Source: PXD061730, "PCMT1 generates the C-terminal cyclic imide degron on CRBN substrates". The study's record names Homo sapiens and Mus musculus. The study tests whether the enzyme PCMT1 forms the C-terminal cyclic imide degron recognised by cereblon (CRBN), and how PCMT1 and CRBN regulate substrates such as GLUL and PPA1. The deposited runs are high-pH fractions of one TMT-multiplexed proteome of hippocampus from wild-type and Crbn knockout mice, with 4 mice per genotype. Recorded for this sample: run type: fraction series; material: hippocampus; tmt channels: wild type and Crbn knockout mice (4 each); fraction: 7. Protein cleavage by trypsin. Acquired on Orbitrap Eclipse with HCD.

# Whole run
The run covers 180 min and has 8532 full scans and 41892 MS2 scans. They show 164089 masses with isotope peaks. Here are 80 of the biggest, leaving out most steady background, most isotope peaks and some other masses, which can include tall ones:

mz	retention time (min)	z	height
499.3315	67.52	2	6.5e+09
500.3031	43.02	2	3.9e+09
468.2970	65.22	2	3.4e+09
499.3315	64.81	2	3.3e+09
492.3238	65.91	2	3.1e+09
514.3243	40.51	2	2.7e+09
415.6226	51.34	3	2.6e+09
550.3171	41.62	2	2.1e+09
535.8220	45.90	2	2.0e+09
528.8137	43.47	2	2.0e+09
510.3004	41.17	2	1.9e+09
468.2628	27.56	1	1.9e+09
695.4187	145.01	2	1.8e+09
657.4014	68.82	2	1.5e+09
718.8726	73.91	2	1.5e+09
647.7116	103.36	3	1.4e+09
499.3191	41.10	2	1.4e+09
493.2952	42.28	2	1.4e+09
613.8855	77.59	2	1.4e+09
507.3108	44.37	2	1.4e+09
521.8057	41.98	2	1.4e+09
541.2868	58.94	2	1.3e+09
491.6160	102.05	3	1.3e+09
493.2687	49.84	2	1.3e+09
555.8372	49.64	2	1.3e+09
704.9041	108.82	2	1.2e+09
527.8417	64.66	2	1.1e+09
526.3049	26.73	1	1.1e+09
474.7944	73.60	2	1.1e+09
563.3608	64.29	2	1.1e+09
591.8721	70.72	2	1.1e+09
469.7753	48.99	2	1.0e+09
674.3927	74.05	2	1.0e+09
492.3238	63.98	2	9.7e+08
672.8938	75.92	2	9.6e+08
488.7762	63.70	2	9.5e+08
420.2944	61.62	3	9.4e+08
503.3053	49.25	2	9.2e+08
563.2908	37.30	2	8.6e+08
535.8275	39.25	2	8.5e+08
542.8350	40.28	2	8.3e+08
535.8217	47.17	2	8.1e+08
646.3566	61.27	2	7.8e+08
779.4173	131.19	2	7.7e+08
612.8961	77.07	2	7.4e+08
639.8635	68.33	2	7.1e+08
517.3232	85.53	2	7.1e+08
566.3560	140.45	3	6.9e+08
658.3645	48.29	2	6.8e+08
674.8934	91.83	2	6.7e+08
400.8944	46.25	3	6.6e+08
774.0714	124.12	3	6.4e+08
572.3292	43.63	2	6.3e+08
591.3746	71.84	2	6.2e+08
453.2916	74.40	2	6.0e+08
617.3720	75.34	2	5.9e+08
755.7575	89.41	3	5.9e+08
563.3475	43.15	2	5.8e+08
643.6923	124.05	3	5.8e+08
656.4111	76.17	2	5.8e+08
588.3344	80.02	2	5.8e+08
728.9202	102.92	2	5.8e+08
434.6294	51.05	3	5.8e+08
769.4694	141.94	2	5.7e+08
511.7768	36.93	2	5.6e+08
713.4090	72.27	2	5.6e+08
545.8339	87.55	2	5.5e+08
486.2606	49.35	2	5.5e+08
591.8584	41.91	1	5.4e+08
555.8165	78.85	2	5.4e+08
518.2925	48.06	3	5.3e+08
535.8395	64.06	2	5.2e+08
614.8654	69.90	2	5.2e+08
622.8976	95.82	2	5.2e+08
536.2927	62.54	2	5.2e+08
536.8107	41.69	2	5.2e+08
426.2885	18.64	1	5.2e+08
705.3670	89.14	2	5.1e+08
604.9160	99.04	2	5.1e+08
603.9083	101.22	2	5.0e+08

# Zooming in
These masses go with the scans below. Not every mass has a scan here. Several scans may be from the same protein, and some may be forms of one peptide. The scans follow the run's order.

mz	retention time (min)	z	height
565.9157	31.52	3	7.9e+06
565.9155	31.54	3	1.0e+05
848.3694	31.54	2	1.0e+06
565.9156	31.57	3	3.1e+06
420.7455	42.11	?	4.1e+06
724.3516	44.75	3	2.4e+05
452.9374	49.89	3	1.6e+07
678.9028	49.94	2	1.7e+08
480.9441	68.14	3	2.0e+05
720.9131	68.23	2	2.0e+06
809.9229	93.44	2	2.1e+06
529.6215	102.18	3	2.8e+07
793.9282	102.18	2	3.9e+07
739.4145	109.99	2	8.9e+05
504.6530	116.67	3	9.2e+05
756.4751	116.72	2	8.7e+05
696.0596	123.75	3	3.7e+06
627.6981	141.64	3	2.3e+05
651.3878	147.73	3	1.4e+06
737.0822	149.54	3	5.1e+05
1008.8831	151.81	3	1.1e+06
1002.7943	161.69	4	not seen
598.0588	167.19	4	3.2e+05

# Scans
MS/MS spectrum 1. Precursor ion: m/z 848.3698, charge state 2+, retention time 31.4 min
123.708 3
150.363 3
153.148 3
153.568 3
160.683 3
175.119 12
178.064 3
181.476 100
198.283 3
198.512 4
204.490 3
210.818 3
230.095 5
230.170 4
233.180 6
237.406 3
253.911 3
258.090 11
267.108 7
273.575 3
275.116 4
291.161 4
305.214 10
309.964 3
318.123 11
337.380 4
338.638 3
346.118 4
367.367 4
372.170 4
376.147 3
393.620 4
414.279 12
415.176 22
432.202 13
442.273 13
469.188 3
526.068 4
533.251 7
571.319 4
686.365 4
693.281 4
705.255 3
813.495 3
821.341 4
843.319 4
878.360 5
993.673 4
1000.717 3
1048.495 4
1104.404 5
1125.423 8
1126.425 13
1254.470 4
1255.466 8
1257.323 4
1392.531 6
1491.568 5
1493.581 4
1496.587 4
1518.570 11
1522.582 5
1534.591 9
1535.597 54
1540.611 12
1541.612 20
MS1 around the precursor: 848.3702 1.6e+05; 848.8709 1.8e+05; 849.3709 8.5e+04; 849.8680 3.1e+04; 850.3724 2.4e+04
Fragment ions:
mz,ion
175.119,y1
432.202,y3
533.251,y4
693.281,y5
821.341,y6
878.360,y7
1125.423,y9
1254.470,y10
442.273,b1
571.319,b2
318.123,y2-NH3
415.176,y3-NH3
414.279,a1
346.118,internal C[+57.0215]GQ
305.214,tag ion
Call: [+304.2071]-HESC[+57.0215]GQC[+57.0215]TPC[+57.0215]R (0.99)
Protein: NADH dehydrogenase [ubiquinone] flavoprotein 1, mitochondrial (Ndufv1, Q91YT0)

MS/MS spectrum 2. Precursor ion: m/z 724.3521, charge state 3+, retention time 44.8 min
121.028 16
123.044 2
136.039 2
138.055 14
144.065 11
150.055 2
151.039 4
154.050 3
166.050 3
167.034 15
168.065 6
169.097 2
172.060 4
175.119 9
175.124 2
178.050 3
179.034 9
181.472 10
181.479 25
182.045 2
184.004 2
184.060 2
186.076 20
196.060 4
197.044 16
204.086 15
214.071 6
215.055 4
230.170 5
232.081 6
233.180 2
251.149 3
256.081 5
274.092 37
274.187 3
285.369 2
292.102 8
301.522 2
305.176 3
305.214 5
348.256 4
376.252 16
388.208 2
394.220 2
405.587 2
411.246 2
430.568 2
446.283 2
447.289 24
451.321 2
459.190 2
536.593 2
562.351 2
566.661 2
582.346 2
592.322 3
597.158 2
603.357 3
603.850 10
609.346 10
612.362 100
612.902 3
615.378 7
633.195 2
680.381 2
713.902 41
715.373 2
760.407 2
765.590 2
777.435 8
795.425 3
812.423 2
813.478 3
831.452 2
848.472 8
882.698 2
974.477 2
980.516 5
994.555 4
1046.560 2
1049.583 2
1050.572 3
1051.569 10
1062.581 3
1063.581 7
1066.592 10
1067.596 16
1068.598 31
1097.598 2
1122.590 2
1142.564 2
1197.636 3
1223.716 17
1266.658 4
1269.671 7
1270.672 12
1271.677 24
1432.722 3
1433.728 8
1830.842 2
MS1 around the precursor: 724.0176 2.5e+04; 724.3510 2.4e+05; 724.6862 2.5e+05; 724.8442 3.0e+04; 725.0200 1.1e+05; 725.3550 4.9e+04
Fragment ions:
mz,ion
175.119,y1
274.187,y2
411.246,y3
609.346,y5
305.176,y5²⁺
680.381,y6
777.435,y7
848.472,y8
376.252,b1
447.289,b2
615.378,b4
813.478,b6
394.220,y3-NH3
592.322,y5-NH3
760.407,y7-NH3
831.452,y8-NH3
348.256,a1
138.055,HexNAc fragment oxonium
144.065,HexNAc fragment oxonium
168.065,HexNAc-2H2O oxonium
186.076,HexNAc-H2O oxonium
204.086,HexNAc oxonium
274.092,NeuAc-H2O oxonium
292.102,NeuAc oxonium
612.362,Y0²⁺
713.902,Y1²⁺
1223.716,Y0
169.097,internal AP
305.214,tag ion
Call: [+304.2071]-AAPAPT[+947.3230]HVR (0.90)
Protein: Neurosecretory protein VGF (Vgf, Q0VGU4)

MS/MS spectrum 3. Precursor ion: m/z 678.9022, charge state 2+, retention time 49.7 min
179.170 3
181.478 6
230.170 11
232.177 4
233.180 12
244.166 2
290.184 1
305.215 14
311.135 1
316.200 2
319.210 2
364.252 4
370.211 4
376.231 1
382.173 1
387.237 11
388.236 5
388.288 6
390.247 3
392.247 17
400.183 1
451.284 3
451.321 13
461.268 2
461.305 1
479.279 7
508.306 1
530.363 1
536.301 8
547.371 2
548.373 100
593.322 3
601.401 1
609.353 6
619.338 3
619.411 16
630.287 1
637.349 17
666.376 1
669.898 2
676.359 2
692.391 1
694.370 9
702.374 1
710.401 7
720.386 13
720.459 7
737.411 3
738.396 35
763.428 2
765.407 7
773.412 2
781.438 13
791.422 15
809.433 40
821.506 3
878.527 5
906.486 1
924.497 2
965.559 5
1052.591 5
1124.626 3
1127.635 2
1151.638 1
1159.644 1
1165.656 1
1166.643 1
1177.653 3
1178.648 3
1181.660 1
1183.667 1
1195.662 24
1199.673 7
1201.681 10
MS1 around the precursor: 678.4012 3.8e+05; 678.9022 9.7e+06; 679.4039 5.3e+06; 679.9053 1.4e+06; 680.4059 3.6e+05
Fragment ions:
mz,ion
451.321,y1
548.373,y2
619.411,y3
720.459,y4
821.506,y5
878.527,y6
965.559,y7
392.247,b1
479.279,b2
536.301,b3
637.349,b4
738.396,b5
809.433,b6
906.486,b7
530.363,y2-H2O
601.401,y3-H2O
461.268,b2-H2O
619.338,b4-H2O
720.386,b5-H2O
791.422,b6-H2O
364.252,a1
451.284,a2
508.306,a3
609.353,a4
710.401,a5
781.438,a6
669.898,precursor-H2O²⁺
305.215,tag ion
Call: [+304.2071]-SSGTTAPK[+304.2071] (0.99)
Protein: NADH dehydrogenase [ubiquinone] flavoprotein 1, mitochondrial (Ndufv1, Q91YT0)

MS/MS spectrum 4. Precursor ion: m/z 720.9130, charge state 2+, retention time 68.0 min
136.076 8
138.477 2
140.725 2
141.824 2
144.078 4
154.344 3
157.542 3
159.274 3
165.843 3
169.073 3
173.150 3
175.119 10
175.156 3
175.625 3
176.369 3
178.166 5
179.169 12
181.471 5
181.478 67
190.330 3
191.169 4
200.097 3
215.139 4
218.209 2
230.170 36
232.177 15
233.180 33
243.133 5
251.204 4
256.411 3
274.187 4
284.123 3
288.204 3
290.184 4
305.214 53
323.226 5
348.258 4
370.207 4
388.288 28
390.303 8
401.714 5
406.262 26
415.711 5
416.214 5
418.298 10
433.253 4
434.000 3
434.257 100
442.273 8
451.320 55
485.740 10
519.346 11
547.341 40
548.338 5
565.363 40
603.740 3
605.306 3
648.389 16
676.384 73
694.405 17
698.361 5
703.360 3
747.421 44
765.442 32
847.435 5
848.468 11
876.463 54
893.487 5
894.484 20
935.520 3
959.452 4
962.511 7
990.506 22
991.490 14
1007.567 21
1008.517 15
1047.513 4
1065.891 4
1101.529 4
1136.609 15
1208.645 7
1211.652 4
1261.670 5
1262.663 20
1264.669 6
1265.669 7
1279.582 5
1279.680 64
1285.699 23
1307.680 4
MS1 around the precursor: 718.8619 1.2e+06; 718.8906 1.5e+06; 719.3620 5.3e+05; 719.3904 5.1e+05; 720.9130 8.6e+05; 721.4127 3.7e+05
Fragment ions:
mz,ion
451.320,y1
565.363,y2
694.405,y3
765.442,y4
894.484,y5
1007.567,y6
434.257,b1
547.341,b2
676.384,b3
747.421,b4
876.463,b5
990.506,b6
548.338,y2-NH3
406.262,a1
519.346,a2
648.389,a3
848.468,a5
962.511,a6
215.139,internal IE-CO
243.133,internal IE
305.214,tag ion
Call: [+304.2071]-EIEAENK[+304.2071] (0.99)
Protein: DNA repair endonuclease XPF (Ercc4, Q9QZD4)

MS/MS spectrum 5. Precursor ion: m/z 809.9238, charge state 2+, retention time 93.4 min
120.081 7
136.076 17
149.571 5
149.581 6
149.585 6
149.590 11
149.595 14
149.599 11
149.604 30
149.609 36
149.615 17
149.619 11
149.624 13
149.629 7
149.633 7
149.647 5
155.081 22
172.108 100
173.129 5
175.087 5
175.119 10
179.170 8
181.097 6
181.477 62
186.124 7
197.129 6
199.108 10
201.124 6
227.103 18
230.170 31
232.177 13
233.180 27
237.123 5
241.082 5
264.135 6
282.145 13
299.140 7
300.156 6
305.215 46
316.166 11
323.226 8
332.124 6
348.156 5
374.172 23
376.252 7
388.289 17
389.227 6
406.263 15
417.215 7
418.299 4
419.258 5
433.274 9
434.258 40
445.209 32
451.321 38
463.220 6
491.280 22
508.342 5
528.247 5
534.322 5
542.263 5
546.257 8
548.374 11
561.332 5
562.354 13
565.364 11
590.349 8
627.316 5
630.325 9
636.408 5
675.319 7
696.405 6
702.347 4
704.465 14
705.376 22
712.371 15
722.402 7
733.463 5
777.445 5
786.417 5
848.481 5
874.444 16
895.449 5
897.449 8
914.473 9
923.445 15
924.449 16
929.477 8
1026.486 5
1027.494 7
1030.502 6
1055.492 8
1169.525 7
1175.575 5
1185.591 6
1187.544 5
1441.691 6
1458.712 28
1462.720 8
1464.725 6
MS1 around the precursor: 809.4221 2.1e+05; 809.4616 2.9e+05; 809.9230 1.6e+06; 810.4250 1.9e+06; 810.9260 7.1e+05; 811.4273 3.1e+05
Fragment ions:
mz,ion
451.321,y1
565.364,y2
696.405,y3
914.473,y4
1185.591,y7
434.258,b1
491.280,b2
590.349,b3
705.376,b4
923.445,b5
897.449,y4-NH3
406.263,a1
562.354,a3
895.449,a5
305.215,tag ion
924.449,b5 iso1
Call: [+304.2071]-EGVDW[+31.9898]MNK[+304.2071] (0.90)
Protein: NADH dehydrogenase [ubiquinone] flavoprotein 1, mitochondrial (Ndufv1, Q91YT0)

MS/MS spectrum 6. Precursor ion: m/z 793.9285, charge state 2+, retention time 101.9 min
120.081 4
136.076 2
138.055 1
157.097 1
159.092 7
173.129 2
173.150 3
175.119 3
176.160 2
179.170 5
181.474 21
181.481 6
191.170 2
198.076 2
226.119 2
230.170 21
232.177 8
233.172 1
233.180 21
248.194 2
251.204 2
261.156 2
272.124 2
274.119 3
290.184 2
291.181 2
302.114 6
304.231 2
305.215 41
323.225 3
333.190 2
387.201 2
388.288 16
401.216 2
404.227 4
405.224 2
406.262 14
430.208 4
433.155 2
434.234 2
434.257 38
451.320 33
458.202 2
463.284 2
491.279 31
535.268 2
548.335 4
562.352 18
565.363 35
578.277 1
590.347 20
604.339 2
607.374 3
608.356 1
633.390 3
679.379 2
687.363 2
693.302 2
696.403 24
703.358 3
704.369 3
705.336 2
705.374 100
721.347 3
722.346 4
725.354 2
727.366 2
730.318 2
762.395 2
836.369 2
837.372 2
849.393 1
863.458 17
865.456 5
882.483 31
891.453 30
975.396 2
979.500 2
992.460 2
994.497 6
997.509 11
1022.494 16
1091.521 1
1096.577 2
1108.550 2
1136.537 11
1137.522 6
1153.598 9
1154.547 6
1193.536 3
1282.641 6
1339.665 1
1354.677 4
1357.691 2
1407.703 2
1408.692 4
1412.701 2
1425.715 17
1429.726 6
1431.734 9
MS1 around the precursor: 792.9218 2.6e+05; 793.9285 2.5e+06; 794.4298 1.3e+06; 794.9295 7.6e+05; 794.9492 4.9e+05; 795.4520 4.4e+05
Against scan 5, the neutral mass is about 31.99 Da lighter. Recurring here: scan 5's b1, b2, b3, b4, y1, y2 and y3. Shifted by that mass: scan 5's b5 to 891.453, y4 to 882.483, y7 to 1153.598.
Fragment ions:
mz,ion
451.320,y1
565.363,y2
696.403,y3
882.483,y4
997.509,y5
1096.577,y6
1153.598,y7
434.257,b1
491.279,b2
590.347,b3
705.374,b4
891.453,b5
1022.494,b6
1136.537,b7
548.335,y2-NH3
679.379,y3-NH3
865.456,y4-NH3
979.500,y5-H2O
687.363,b4-H2O
406.262,a1
463.284,a2
562.352,a3
863.458,a5
994.497,a6
1108.550,a7
157.097,internal GV
272.124,internal GVD
274.119,internal DW-CO
302.114,internal DW
433.155,internal DWM
458.202,internal GVDW
159.092,immonium W
305.215,tag ion
Call: [+304.2071]-EGVDWMNK[+304.2071] (0.99)
Protein: NADH dehydrogenase [ubiquinone] flavoprotein 1, mitochondrial (Ndufv1, Q91YT0)

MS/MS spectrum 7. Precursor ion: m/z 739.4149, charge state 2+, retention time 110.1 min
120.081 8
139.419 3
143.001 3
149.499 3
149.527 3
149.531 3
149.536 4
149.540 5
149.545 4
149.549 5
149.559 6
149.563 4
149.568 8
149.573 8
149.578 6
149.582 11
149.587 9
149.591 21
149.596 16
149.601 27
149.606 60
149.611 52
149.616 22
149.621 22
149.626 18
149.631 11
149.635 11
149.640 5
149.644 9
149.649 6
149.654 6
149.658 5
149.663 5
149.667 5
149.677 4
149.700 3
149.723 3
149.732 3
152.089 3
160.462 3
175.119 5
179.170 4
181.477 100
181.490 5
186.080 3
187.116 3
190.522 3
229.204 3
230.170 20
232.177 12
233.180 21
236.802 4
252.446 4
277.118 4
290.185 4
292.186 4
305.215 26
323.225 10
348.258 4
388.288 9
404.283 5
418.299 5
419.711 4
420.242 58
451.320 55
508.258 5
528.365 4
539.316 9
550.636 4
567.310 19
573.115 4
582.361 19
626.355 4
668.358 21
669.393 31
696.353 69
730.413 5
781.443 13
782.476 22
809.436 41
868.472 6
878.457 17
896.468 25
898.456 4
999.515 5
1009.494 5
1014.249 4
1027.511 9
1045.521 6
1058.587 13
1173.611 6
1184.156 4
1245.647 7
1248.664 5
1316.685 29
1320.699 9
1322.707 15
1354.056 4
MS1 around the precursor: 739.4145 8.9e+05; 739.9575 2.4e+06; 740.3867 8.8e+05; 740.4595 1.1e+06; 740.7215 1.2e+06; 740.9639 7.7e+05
Fragment ions:
mz,ion
451.320,y1
582.361,y2
669.393,y3
782.476,y4
1058.587,y6
420.242,b1
567.310,b2
696.353,b3
809.436,b4
896.468,b5
1027.511,b6
878.457,b5-H2O
1009.494,b6-H2O
539.316,a2
668.358,a3
781.443,a4
868.472,a5
999.515,a6
730.413,precursor-H2O²⁺
120.081,immonium F
305.215,tag ion
Call: [+304.2071]-DFELSMK[+304.2071] (0.99)
Protein: Inactive phospholipase C-like protein 1 (Plcl1, Q3USB7)

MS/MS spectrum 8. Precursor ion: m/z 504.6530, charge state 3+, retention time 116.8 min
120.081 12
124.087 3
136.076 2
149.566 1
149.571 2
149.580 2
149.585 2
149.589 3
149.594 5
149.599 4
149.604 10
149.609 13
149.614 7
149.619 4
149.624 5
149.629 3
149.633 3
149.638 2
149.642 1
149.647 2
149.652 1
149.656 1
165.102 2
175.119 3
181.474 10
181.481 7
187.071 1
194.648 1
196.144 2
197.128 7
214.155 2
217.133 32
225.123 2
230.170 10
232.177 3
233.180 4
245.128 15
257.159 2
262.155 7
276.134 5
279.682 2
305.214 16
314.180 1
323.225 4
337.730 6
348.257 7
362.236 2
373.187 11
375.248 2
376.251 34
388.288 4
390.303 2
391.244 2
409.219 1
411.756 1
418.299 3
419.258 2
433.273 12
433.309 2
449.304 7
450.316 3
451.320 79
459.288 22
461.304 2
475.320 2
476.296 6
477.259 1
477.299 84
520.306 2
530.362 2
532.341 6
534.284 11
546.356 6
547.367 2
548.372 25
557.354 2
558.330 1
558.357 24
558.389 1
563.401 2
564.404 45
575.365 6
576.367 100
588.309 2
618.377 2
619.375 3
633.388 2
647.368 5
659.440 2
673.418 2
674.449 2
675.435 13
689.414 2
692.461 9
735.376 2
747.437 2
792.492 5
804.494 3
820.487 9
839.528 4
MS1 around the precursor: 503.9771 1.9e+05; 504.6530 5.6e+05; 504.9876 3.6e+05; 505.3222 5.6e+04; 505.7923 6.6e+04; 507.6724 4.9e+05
Fragment ions:
mz,ion
451.320,y1
564.404,y2
692.461,y3
839.528,y4
376.251,b1
477.299,b2
576.367,b3
673.418,b4
820.487,b5
433.309,y1-H2O
674.449,y3-H2O
675.435,y3-NH3
411.756,y4-NH3²⁺
459.288,b2-H2O
558.357,b3-H2O
348.257,a1
449.304,a2
548.372,a3
792.492,a5
197.128,internal VP
217.133,internal PF-CO
245.128,internal PF
276.134,internal FQ
373.187,internal PFQ
120.081,immonium F
305.214,tag ion
Call: [+304.2071]-ATVPFQLK[+304.2071] (0.99)
Protein: Protein FAM117B (Fam117b, Q3U3E2)

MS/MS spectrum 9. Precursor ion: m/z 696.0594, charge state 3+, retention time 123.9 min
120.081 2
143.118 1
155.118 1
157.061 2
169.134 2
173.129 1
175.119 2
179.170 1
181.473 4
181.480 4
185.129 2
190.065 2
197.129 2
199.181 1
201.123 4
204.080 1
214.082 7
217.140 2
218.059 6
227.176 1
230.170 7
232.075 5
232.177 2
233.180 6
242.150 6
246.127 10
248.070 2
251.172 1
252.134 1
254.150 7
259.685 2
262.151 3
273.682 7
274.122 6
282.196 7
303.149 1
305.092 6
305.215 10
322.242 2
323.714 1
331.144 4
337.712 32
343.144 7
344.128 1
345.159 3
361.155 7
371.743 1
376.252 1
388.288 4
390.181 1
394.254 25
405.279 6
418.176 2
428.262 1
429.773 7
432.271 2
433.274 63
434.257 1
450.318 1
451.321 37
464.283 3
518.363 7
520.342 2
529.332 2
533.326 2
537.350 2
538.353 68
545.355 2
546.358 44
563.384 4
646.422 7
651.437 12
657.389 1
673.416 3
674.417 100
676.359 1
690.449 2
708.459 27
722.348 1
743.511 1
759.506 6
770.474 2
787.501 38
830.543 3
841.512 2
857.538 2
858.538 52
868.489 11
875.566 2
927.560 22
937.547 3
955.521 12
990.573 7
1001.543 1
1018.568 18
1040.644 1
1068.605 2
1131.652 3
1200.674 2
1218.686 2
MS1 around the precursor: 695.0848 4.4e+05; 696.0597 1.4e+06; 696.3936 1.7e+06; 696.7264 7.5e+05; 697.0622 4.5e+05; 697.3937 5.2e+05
Fragment ions:
mz,ion
451.321,y1
538.353,y2
651.437,y3
708.459,y4
868.489,y5
955.521,y6
1068.605,y7
433.274,b1
546.358,b2
674.417,b3
787.501,b4
858.538,b5
1018.568,b6
1131.652,b7
1218.686,b8
520.342,y2-H2O
690.449,y4-H2O
529.332,b2-NH3
657.389,b3-NH3
770.474,b4-NH3
841.512,b5-NH3
1001.543,b6-NH3
1200.674,b8-H2O
405.279,a1
518.363,a2
646.422,a3
759.506,a4
830.543,a5
990.573,a6
173.129,internal LS-CO
185.129,internal LA
190.065,internal C[+57.0215]G-CO
201.123,internal LS
204.080,internal AC[+57.0215]-CO
218.059,internal C[+57.0215]G
232.075,internal AC[+57.0215]
242.150,internal IQ
246.127,internal C[+57.0215]L-CO
248.070,internal SC[+57.0215]
274.122,internal C[+57.0215]L
305.092,internal SC[+57.0215]G
331.144,internal C[+57.0215]GL
343.144,internal C[+57.0215]LS-H2O
345.159,internal LAC[+57.0215]
361.155,internal C[+57.0215]LS
418.176,internal LSC[+57.0215]G
305.215,tag ion
Call: [+304.2071]-QIQLAC[+57.0215]LSC[+57.0215]GLSK[+304.2071] (0.99)
Protein: Inactive phospholipase C-like protein 1 (Plcl1, Q3USB7)

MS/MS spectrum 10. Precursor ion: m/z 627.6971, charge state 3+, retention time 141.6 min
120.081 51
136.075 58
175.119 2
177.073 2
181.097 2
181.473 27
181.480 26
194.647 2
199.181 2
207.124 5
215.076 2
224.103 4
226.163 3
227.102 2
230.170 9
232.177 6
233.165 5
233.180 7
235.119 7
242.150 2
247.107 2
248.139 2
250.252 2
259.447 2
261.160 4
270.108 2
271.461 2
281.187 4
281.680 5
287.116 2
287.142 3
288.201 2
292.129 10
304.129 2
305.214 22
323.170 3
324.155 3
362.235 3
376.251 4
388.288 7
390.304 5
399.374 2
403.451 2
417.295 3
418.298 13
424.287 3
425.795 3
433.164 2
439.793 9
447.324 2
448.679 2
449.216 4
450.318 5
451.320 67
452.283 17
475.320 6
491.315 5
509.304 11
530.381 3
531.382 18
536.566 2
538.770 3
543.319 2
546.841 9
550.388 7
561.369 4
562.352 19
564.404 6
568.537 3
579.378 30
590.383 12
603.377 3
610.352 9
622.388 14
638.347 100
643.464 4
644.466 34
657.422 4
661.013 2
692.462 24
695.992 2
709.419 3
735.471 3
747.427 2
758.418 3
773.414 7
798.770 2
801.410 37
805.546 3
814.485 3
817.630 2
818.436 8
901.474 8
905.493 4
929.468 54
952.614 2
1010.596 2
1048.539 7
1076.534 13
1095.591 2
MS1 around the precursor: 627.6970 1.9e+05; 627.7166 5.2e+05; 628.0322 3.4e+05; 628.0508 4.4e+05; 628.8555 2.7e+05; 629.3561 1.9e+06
Fragment ions:
mz,ion
451.320,y1
226.163,y1²⁺
579.378,y2
692.462,y3
805.546,y4
952.614,y5
452.283,b1
509.304,b2
638.347,b3
801.410,b4
929.468,b5
1076.534,b6
561.369,y2-H2O
562.352,y2-NH3
281.680,y2-NH3²⁺
424.287,a1
610.352,a3
773.414,a4
901.474,a5
1048.539,a6
233.165,internal FL-CO
242.150,internal LQ
261.160,internal FL
292.129,internal YQ
120.081,immonium F
136.075,immonium Y
305.214,tag ion
Call: [+304.2071]-FGEYQFLLQK[+304.2071] (0.99)
Protein: TRAF-interacting protein with FHA domain-containing protein A (Tifa, Q793I8)

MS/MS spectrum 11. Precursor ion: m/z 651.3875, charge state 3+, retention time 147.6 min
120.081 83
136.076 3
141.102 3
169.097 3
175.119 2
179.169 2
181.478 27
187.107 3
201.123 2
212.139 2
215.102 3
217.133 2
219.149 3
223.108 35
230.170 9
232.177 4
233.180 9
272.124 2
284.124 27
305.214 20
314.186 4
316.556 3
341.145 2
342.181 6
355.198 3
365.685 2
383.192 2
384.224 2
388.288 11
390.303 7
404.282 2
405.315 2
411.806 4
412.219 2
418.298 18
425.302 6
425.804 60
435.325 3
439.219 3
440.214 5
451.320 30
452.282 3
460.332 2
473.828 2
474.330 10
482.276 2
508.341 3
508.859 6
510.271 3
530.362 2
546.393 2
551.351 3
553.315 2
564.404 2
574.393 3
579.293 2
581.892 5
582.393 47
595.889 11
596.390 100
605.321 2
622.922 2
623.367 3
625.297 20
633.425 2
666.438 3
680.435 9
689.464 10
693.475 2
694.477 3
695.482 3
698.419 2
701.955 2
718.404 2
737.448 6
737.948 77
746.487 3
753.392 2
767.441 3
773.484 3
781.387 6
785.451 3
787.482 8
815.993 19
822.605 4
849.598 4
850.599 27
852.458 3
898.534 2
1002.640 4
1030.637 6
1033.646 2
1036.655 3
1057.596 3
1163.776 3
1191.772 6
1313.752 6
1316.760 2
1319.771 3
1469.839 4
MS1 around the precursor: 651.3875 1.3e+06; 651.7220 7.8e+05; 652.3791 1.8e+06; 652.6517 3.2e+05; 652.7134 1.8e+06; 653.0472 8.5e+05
Fragment ions:
mz,ion
223.108,y2
418.298,b1
850.599,b2
425.804,b2²⁺
474.330,b3²⁺
1191.772,b5
596.390,b5²⁺
680.435,b7²⁺
737.948,b8²⁺
787.482,b9²⁺
815.993,b10²⁺
390.303,a1
822.605,a2
1163.776,a5
141.102,internal PA-CO
169.097,internal PA
187.107,internal DV-CO
215.102,internal DV
272.124,internal DVG
284.124,internal PAD
342.181,internal PPF
383.192,internal PADV
440.214,internal PADVG
510.271,internal PPFPA
530.362,internal K[+304.2071]P
625.297,internal PPFPAD
120.081,immonium F
305.214,tag ion
Call: [+304.2071]-LK[+304.2071]PPFPADVGVFG (0.99)
Protein: NADH dehydrogenase [ubiquinone] flavoprotein 1, mitochondrial (Ndufv1, Q91YT0)

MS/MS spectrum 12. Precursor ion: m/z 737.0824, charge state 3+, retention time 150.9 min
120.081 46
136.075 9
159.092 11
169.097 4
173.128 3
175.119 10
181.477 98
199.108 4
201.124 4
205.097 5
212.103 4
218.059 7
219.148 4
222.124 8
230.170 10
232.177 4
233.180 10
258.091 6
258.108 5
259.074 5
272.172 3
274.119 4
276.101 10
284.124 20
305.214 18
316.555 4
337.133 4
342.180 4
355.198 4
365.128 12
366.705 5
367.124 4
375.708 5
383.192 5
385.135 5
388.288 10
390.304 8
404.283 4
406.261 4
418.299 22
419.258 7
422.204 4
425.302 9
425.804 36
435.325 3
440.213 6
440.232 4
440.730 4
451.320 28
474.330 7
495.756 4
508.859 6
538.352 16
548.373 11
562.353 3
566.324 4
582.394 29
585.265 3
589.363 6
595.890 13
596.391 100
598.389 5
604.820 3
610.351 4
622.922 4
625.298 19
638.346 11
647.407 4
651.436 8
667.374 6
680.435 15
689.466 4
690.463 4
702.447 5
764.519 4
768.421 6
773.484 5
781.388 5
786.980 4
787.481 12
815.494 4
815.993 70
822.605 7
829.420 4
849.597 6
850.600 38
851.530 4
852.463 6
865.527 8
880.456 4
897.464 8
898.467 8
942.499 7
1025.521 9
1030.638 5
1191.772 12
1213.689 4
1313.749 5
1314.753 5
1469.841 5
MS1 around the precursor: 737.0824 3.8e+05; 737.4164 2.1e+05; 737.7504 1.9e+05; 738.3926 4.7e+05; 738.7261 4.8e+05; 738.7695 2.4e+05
Against scan 11, this peptide measures about 257.08 Da heavier. Recurring here: scan 11's b2, b2²⁺, b3²⁺, b5, b5²⁺, b7²⁺, b9²⁺ and b10²⁺.
Fragment ions:
mz,ion
276.101,y2
418.299,b1
850.600,b2
425.804,b2²⁺
474.330,b3²⁺
1191.772,b5
596.391,b5²⁺
680.435,b7²⁺
787.481,b9²⁺
815.993,b10²⁺
865.527,b11²⁺
258.091,y2-H2O
390.304,a1
822.605,a2
284.124,internal PAD
342.180,internal PPF
365.128,internal FGC[+57.0215]
383.192,internal PADV
440.213,internal PADVG
625.298,internal PPFPAD
120.081,immonium F
305.214,tag ion
Call: [+304.2071]-LK[+304.2071]PPFPADVGVFGC[+57.0215]P (0.99)
Protein: NADH dehydrogenase [ubiquinone] flavoprotein 1, mitochondrial (Ndufv1, Q91YT0)

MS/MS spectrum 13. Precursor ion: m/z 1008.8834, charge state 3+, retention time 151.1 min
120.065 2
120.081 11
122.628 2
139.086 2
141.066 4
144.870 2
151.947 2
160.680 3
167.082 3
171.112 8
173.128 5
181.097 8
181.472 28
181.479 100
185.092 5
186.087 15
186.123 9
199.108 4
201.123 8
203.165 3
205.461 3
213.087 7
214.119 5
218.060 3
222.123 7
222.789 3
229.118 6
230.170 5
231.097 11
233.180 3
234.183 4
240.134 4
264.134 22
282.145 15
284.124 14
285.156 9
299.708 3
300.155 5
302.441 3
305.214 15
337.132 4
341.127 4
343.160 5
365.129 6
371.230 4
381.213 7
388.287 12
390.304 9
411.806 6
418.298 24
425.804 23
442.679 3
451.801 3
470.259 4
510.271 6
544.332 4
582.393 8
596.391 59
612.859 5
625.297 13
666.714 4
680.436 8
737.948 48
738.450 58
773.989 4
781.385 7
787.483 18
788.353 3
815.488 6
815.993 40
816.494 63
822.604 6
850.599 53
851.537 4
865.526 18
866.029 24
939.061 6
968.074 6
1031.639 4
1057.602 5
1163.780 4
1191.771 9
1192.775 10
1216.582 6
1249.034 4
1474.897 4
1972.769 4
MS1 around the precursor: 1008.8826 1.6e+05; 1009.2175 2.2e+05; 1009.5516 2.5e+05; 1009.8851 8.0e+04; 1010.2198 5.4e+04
Compared with scan 12, the neutral mass is about 815.40 Da heavier. Recurring here: that scan's b2, b2²⁺, b5, b5²⁺, b7²⁺, b9²⁺, b10²⁺ and b11²⁺.
Fragment ions:
mz,ion
120.065,y1
418.298,b1
850.599,b2
425.804,b2²⁺
1191.771,b5
596.391,b5²⁺
680.436,b7²⁺
1474.897,b8
737.948,b8²⁺
787.483,b9²⁺
815.993,b10²⁺
865.526,b11²⁺
939.061,b12²⁺
231.097,y2-H2O
390.304,a1
822.604,a2
1163.780,a5
282.145,internal PTT-H2O
284.124,internal PAD
285.156,internal VAN
300.155,internal PTT
343.160,internal NVE
365.129,internal FGC[+57.0215]
470.259,internal PTTVA
510.271,internal PPFPA
625.297,internal PPFPAD
120.081,immonium F
305.214,tag ion
738.450,b8²⁺ iso1
816.494,b10²⁺ iso1
866.029,b11²⁺ iso1
1192.775,b5 iso1
Call: [+304.2071]-LK[+304.2071]PPFPADVGVFGC[+57.0215]PTTVANVET (0.90)
Protein: NADH dehydrogenase [ubiquinone] flavoprotein 1, mitochondrial (Ndufv1, Q91YT0)

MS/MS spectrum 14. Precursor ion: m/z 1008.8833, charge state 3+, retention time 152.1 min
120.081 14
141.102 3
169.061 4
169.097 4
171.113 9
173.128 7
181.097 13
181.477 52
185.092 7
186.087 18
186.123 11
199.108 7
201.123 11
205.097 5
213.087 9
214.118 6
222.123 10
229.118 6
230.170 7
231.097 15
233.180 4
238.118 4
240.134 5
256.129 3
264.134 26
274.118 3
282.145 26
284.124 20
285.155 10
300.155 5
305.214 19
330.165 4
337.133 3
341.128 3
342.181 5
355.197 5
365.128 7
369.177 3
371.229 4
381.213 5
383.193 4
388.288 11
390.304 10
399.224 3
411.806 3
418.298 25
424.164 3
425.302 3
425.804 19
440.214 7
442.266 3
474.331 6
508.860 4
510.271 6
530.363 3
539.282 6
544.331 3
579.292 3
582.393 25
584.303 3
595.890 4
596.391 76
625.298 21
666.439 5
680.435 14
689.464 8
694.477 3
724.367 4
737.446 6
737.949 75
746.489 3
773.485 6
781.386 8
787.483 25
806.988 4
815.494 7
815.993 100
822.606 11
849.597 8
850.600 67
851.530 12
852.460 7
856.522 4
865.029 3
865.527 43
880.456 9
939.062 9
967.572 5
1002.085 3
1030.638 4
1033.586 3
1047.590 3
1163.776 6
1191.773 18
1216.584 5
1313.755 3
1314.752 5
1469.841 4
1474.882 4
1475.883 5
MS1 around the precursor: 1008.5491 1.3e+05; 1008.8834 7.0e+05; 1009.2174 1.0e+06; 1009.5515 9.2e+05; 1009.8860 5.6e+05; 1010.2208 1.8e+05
The same precursor as scan 13. Recurring here: that scan's b5²⁺, b7²⁺, b8, b8²⁺, b9²⁺, b10²⁺, b11²⁺ and b12²⁺.
Fragment ions:
mz,ion
418.298,b1
850.600,b2
425.804,b2²⁺
474.331,b3²⁺
1191.773,b5
596.391,b5²⁺
680.435,b7²⁺
1474.882,b8
737.949,b8²⁺
787.483,b9²⁺
815.993,b10²⁺
865.527,b11²⁺
939.062,b12²⁺
967.572,b13²⁺
1047.590,b14²⁺
231.097,y2-H2O
330.165,y3-H2O
806.988,b10-H2O²⁺
856.522,b11-H2O²⁺
390.304,a1
822.606,a2
1163.776,a5
141.102,internal PA-CO
169.097,internal PA
171.113,internal VA
173.128,internal TV-CO
181.097,internal PT-H2O
186.087,internal AN
186.123,internal NV-CO
199.108,internal PT
201.123,internal TV
205.097,internal FG
214.118,internal NV
229.118,internal VE
282.145,internal PTT-H2O
284.124,internal PAD
285.155,internal VAN
300.155,internal PTT
342.181,internal PPF
365.128,internal FGC[+57.0215]
383.193,internal PADV
399.224,internal PTTV
440.214,internal PADVG
510.271,internal PPFPA
530.363,internal K[+304.2071]P
539.282,internal PADVGV
584.303,internal PTTVAN
625.298,internal PPFPAD
120.081,immonium F
305.214,tag ion
1475.883,b8 iso1
Call: [+304.2071]-LK[+304.2071]PPFPADVGVFGC[+57.0215]PTTVANVET (0.99)
Protein: NADH dehydrogenase [ubiquinone] flavoprotein 1, mitochondrial (Ndufv1, Q91YT0)

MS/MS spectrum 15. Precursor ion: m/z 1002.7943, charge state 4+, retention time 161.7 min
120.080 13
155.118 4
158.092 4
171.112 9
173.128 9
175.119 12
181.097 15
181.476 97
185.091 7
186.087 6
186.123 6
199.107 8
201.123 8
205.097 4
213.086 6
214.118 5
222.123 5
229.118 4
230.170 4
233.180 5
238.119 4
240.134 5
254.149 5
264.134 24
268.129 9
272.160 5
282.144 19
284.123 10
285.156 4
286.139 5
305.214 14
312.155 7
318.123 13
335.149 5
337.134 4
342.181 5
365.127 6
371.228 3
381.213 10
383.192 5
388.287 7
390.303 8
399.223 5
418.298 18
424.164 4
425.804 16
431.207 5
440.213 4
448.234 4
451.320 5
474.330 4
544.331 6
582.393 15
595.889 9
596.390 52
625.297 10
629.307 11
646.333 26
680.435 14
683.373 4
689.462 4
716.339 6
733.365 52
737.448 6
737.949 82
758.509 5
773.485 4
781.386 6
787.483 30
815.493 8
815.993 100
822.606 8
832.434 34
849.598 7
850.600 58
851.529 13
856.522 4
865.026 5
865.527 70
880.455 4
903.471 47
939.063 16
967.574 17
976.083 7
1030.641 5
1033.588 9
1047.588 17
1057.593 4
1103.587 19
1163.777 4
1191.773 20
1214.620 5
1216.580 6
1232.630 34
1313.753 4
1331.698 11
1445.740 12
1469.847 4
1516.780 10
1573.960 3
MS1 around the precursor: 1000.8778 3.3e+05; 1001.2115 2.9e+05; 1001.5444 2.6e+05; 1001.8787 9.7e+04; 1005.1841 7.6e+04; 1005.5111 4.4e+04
Against scan 13, this peptide measures about 983.52 Da heavier. Shared peaks include that scan's b5, b5²⁺, b7²⁺, b8²⁺, b9²⁺, b10²⁺, b11²⁺ and b12²⁺. Moved by the same mass: scan 13's y1 to 1103.587 (y10 here).
Fragment ions:
mz,ion
175.119,y1
335.149,y2
448.234,y3
646.333,y5
733.365,y6
832.434,y7
903.471,y8
1103.587,y10
1232.630,y11
1331.698,y12
1445.740,y13
1516.780,y14
418.298,b1
850.600,b2
425.804,b2²⁺
474.330,b3²⁺
1191.773,b5
596.390,b5²⁺
680.435,b7²⁺
737.949,b8²⁺
1573.960,b9
787.483,b9²⁺
815.993,b10²⁺
865.527,b11²⁺
939.063,b12²⁺
967.574,b13²⁺
1047.588,b14²⁺
158.092,y1-NH3
318.123,y2-NH3
431.207,y3-NH3
629.307,y5-NH3
716.339,y6-NH3
1214.620,y11-H2O
856.522,b11-H2O²⁺
390.303,a1
822.606,a2
1163.777,a5
171.112,internal VA
173.128,internal TV-CO
181.097,internal PT-H2O
185.091,internal SP
186.087,internal AN
186.123,internal NV-CO
199.107,internal PT
201.123,internal TV
205.097,internal FG
214.118,internal NV
229.118,internal VE
254.149,internal TVA-H2O
272.160,internal TVA
284.123,internal PAD
285.156,internal VAN
286.139,internal ADV
342.181,internal PPF
365.127,internal FGC[+57.0215]
371.228,internal TVAV
383.192,internal PADV
399.223,internal PTTV
440.213,internal PADVG
625.297,internal PPFPAD
120.080,immonium F
305.214,tag ion
Call: [+304.2071]-LK[+304.2071]PPFPADVGVFGC[+57.0215]PTTVANVETVAVSPTIC[+57.0215]R (0.99)
Protein: NADH dehydrogenase [ubiquinone] flavoprotein 1, mitochondrial (Ndufv1, Q91YT0)

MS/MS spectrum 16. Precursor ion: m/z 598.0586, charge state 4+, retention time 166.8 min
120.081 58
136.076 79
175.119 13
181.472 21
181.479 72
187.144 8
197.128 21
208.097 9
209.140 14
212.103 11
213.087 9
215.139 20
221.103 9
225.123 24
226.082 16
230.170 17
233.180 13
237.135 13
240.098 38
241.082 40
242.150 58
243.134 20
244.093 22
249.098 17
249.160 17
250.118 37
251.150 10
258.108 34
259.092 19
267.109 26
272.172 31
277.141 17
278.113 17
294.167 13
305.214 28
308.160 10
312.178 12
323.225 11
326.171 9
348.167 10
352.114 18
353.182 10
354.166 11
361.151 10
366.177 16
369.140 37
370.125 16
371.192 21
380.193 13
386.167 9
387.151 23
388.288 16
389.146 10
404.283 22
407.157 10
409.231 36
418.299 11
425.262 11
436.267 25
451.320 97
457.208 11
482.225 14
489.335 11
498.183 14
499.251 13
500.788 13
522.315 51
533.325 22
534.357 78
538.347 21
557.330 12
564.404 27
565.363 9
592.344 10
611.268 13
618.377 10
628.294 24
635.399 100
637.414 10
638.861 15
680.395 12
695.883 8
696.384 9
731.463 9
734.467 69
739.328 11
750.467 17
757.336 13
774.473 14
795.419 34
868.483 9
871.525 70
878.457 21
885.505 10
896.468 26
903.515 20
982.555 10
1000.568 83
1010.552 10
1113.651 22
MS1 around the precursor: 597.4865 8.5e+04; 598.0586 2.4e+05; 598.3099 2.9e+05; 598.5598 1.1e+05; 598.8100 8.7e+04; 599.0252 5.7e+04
Fragment ions:
mz,ion
272.172,y2
409.231,y3
522.315,y4
635.399,y5
734.467,y6
871.525,y7
436.267,y7²⁺
1000.568,y8
500.788,y8²⁺
1113.651,y9
557.330,y9²⁺
638.861,y10²⁺
695.883,y11²⁺
242.150,b2
371.192,b3
499.251,b4
628.294,b5
757.336,b6
618.377,y5-NH3
982.555,y8-H2O
225.123,b2-NH3
353.182,b3-H2O
354.166,b3-NH3
482.225,b4-NH3
611.268,b5-NH3
739.328,b6-H2O
348.167,internal EHV-H2O
366.177,internal EHV
369.140,internal EQE-H2O
380.193,internal IEH
386.167,internal QEQ
387.151,internal EQE
389.146,internal ENY-H2O
407.157,internal ENY
136.076,immonium Y
696.384,y11²⁺ iso1
Call: LQEQEELENYIEHVLLHRP (0.99)
Protein: Neurosecretory protein VGF (Vgf, Q0VGU4)

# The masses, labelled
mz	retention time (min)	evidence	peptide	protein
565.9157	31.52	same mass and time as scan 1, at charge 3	[+304.2071]-HESC[+57.0215]GQC[+57.0215]TPC[+57.0215]R	Ndufv1
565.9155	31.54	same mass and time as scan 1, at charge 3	[+304.2071]-HESC[+57.0215]GQC[+57.0215]TPC[+57.0215]R	Ndufv1
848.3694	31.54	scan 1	[+304.2071]-HESC[+57.0215]GQC[+57.0215]TPC[+57.0215]R	Ndufv1
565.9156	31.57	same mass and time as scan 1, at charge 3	[+304.2071]-HESC[+57.0215]GQC[+57.0215]TPC[+57.0215]R	Ndufv1
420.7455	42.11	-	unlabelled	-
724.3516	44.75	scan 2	[+304.2071]-AAPAPT[+947.3230]HVR	Vgf
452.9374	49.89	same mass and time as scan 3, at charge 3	[+304.2071]-SSGTTAPK[+304.2071]	Ndufv1
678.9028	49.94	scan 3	[+304.2071]-SSGTTAPK[+304.2071]	Ndufv1
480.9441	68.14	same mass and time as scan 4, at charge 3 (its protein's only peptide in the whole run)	[+304.2071]-EIEAENK[+304.2071]	Ercc4 (rests on one peptide)
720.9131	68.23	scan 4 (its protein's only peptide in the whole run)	[+304.2071]-EIEAENK[+304.2071]	Ercc4 (rests on one peptide)
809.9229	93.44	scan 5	[+304.2071]-EGVDW[+31.9898]MNK[+304.2071]	Ndufv1
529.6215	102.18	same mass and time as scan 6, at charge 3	[+304.2071]-EGVDWMNK[+304.2071]	Ndufv1
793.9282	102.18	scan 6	[+304.2071]-EGVDWMNK[+304.2071]	Ndufv1
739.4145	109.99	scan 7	[+304.2071]-DFELSMK[+304.2071]	Plcl1
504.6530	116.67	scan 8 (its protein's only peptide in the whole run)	[+304.2071]-ATVPFQLK[+304.2071]	Fam117b (rests on one peptide)
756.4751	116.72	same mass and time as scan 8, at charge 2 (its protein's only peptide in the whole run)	[+304.2071]-ATVPFQLK[+304.2071]	Fam117b (rests on one peptide)
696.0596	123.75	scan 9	[+304.2071]-QIQLAC[+57.0215]LSC[+57.0215]GLSK[+304.2071]	Plcl1
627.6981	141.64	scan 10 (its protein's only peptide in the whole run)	[+304.2071]-FGEYQFLLQK[+304.2071]	Tifa (rests on one peptide)
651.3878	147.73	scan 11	[+304.2071]-LK[+304.2071]PPFPADVGVFG	Ndufv1
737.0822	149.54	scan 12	[+304.2071]-LK[+304.2071]PPFPADVGVFGC[+57.0215]P	Ndufv1
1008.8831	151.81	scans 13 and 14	[+304.2071]-LK[+304.2071]PPFPADVGVFGC[+57.0215]PTTVANVET	Ndufv1
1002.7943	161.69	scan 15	[+304.2071]-LK[+304.2071]PPFPADVGVFGC[+57.0215]PTTVANVETVAVSPTIC[+57.0215]R	Ndufv1
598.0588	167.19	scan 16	LQEQEELENYIEHVLLHRP	Vgf

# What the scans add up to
- Scans 1, 3, 5, 6, 11, 12, 13, 14 and 15: 7 peptides of NADH dehydrogenase [ubiquinone] flavoprotein 1, mitochondrial (Ndufv1, Q91YT0). These scans cover residues 21-28, 225-256 and 376-394 of its 464 residues.
- Scans 2 and 16: 2 peptides of Neurosecretory protein VGF (Vgf, Q0VGU4). These scans cover residues 500-508 and 599-617 of its 617 residues.
- Scans 7 and 9: 2 peptides of Inactive phospholipase C-like protein 1 (Plcl1, Q3USB7). These scans cover residues 600-606 and 1055-1067 of its 1096 residues.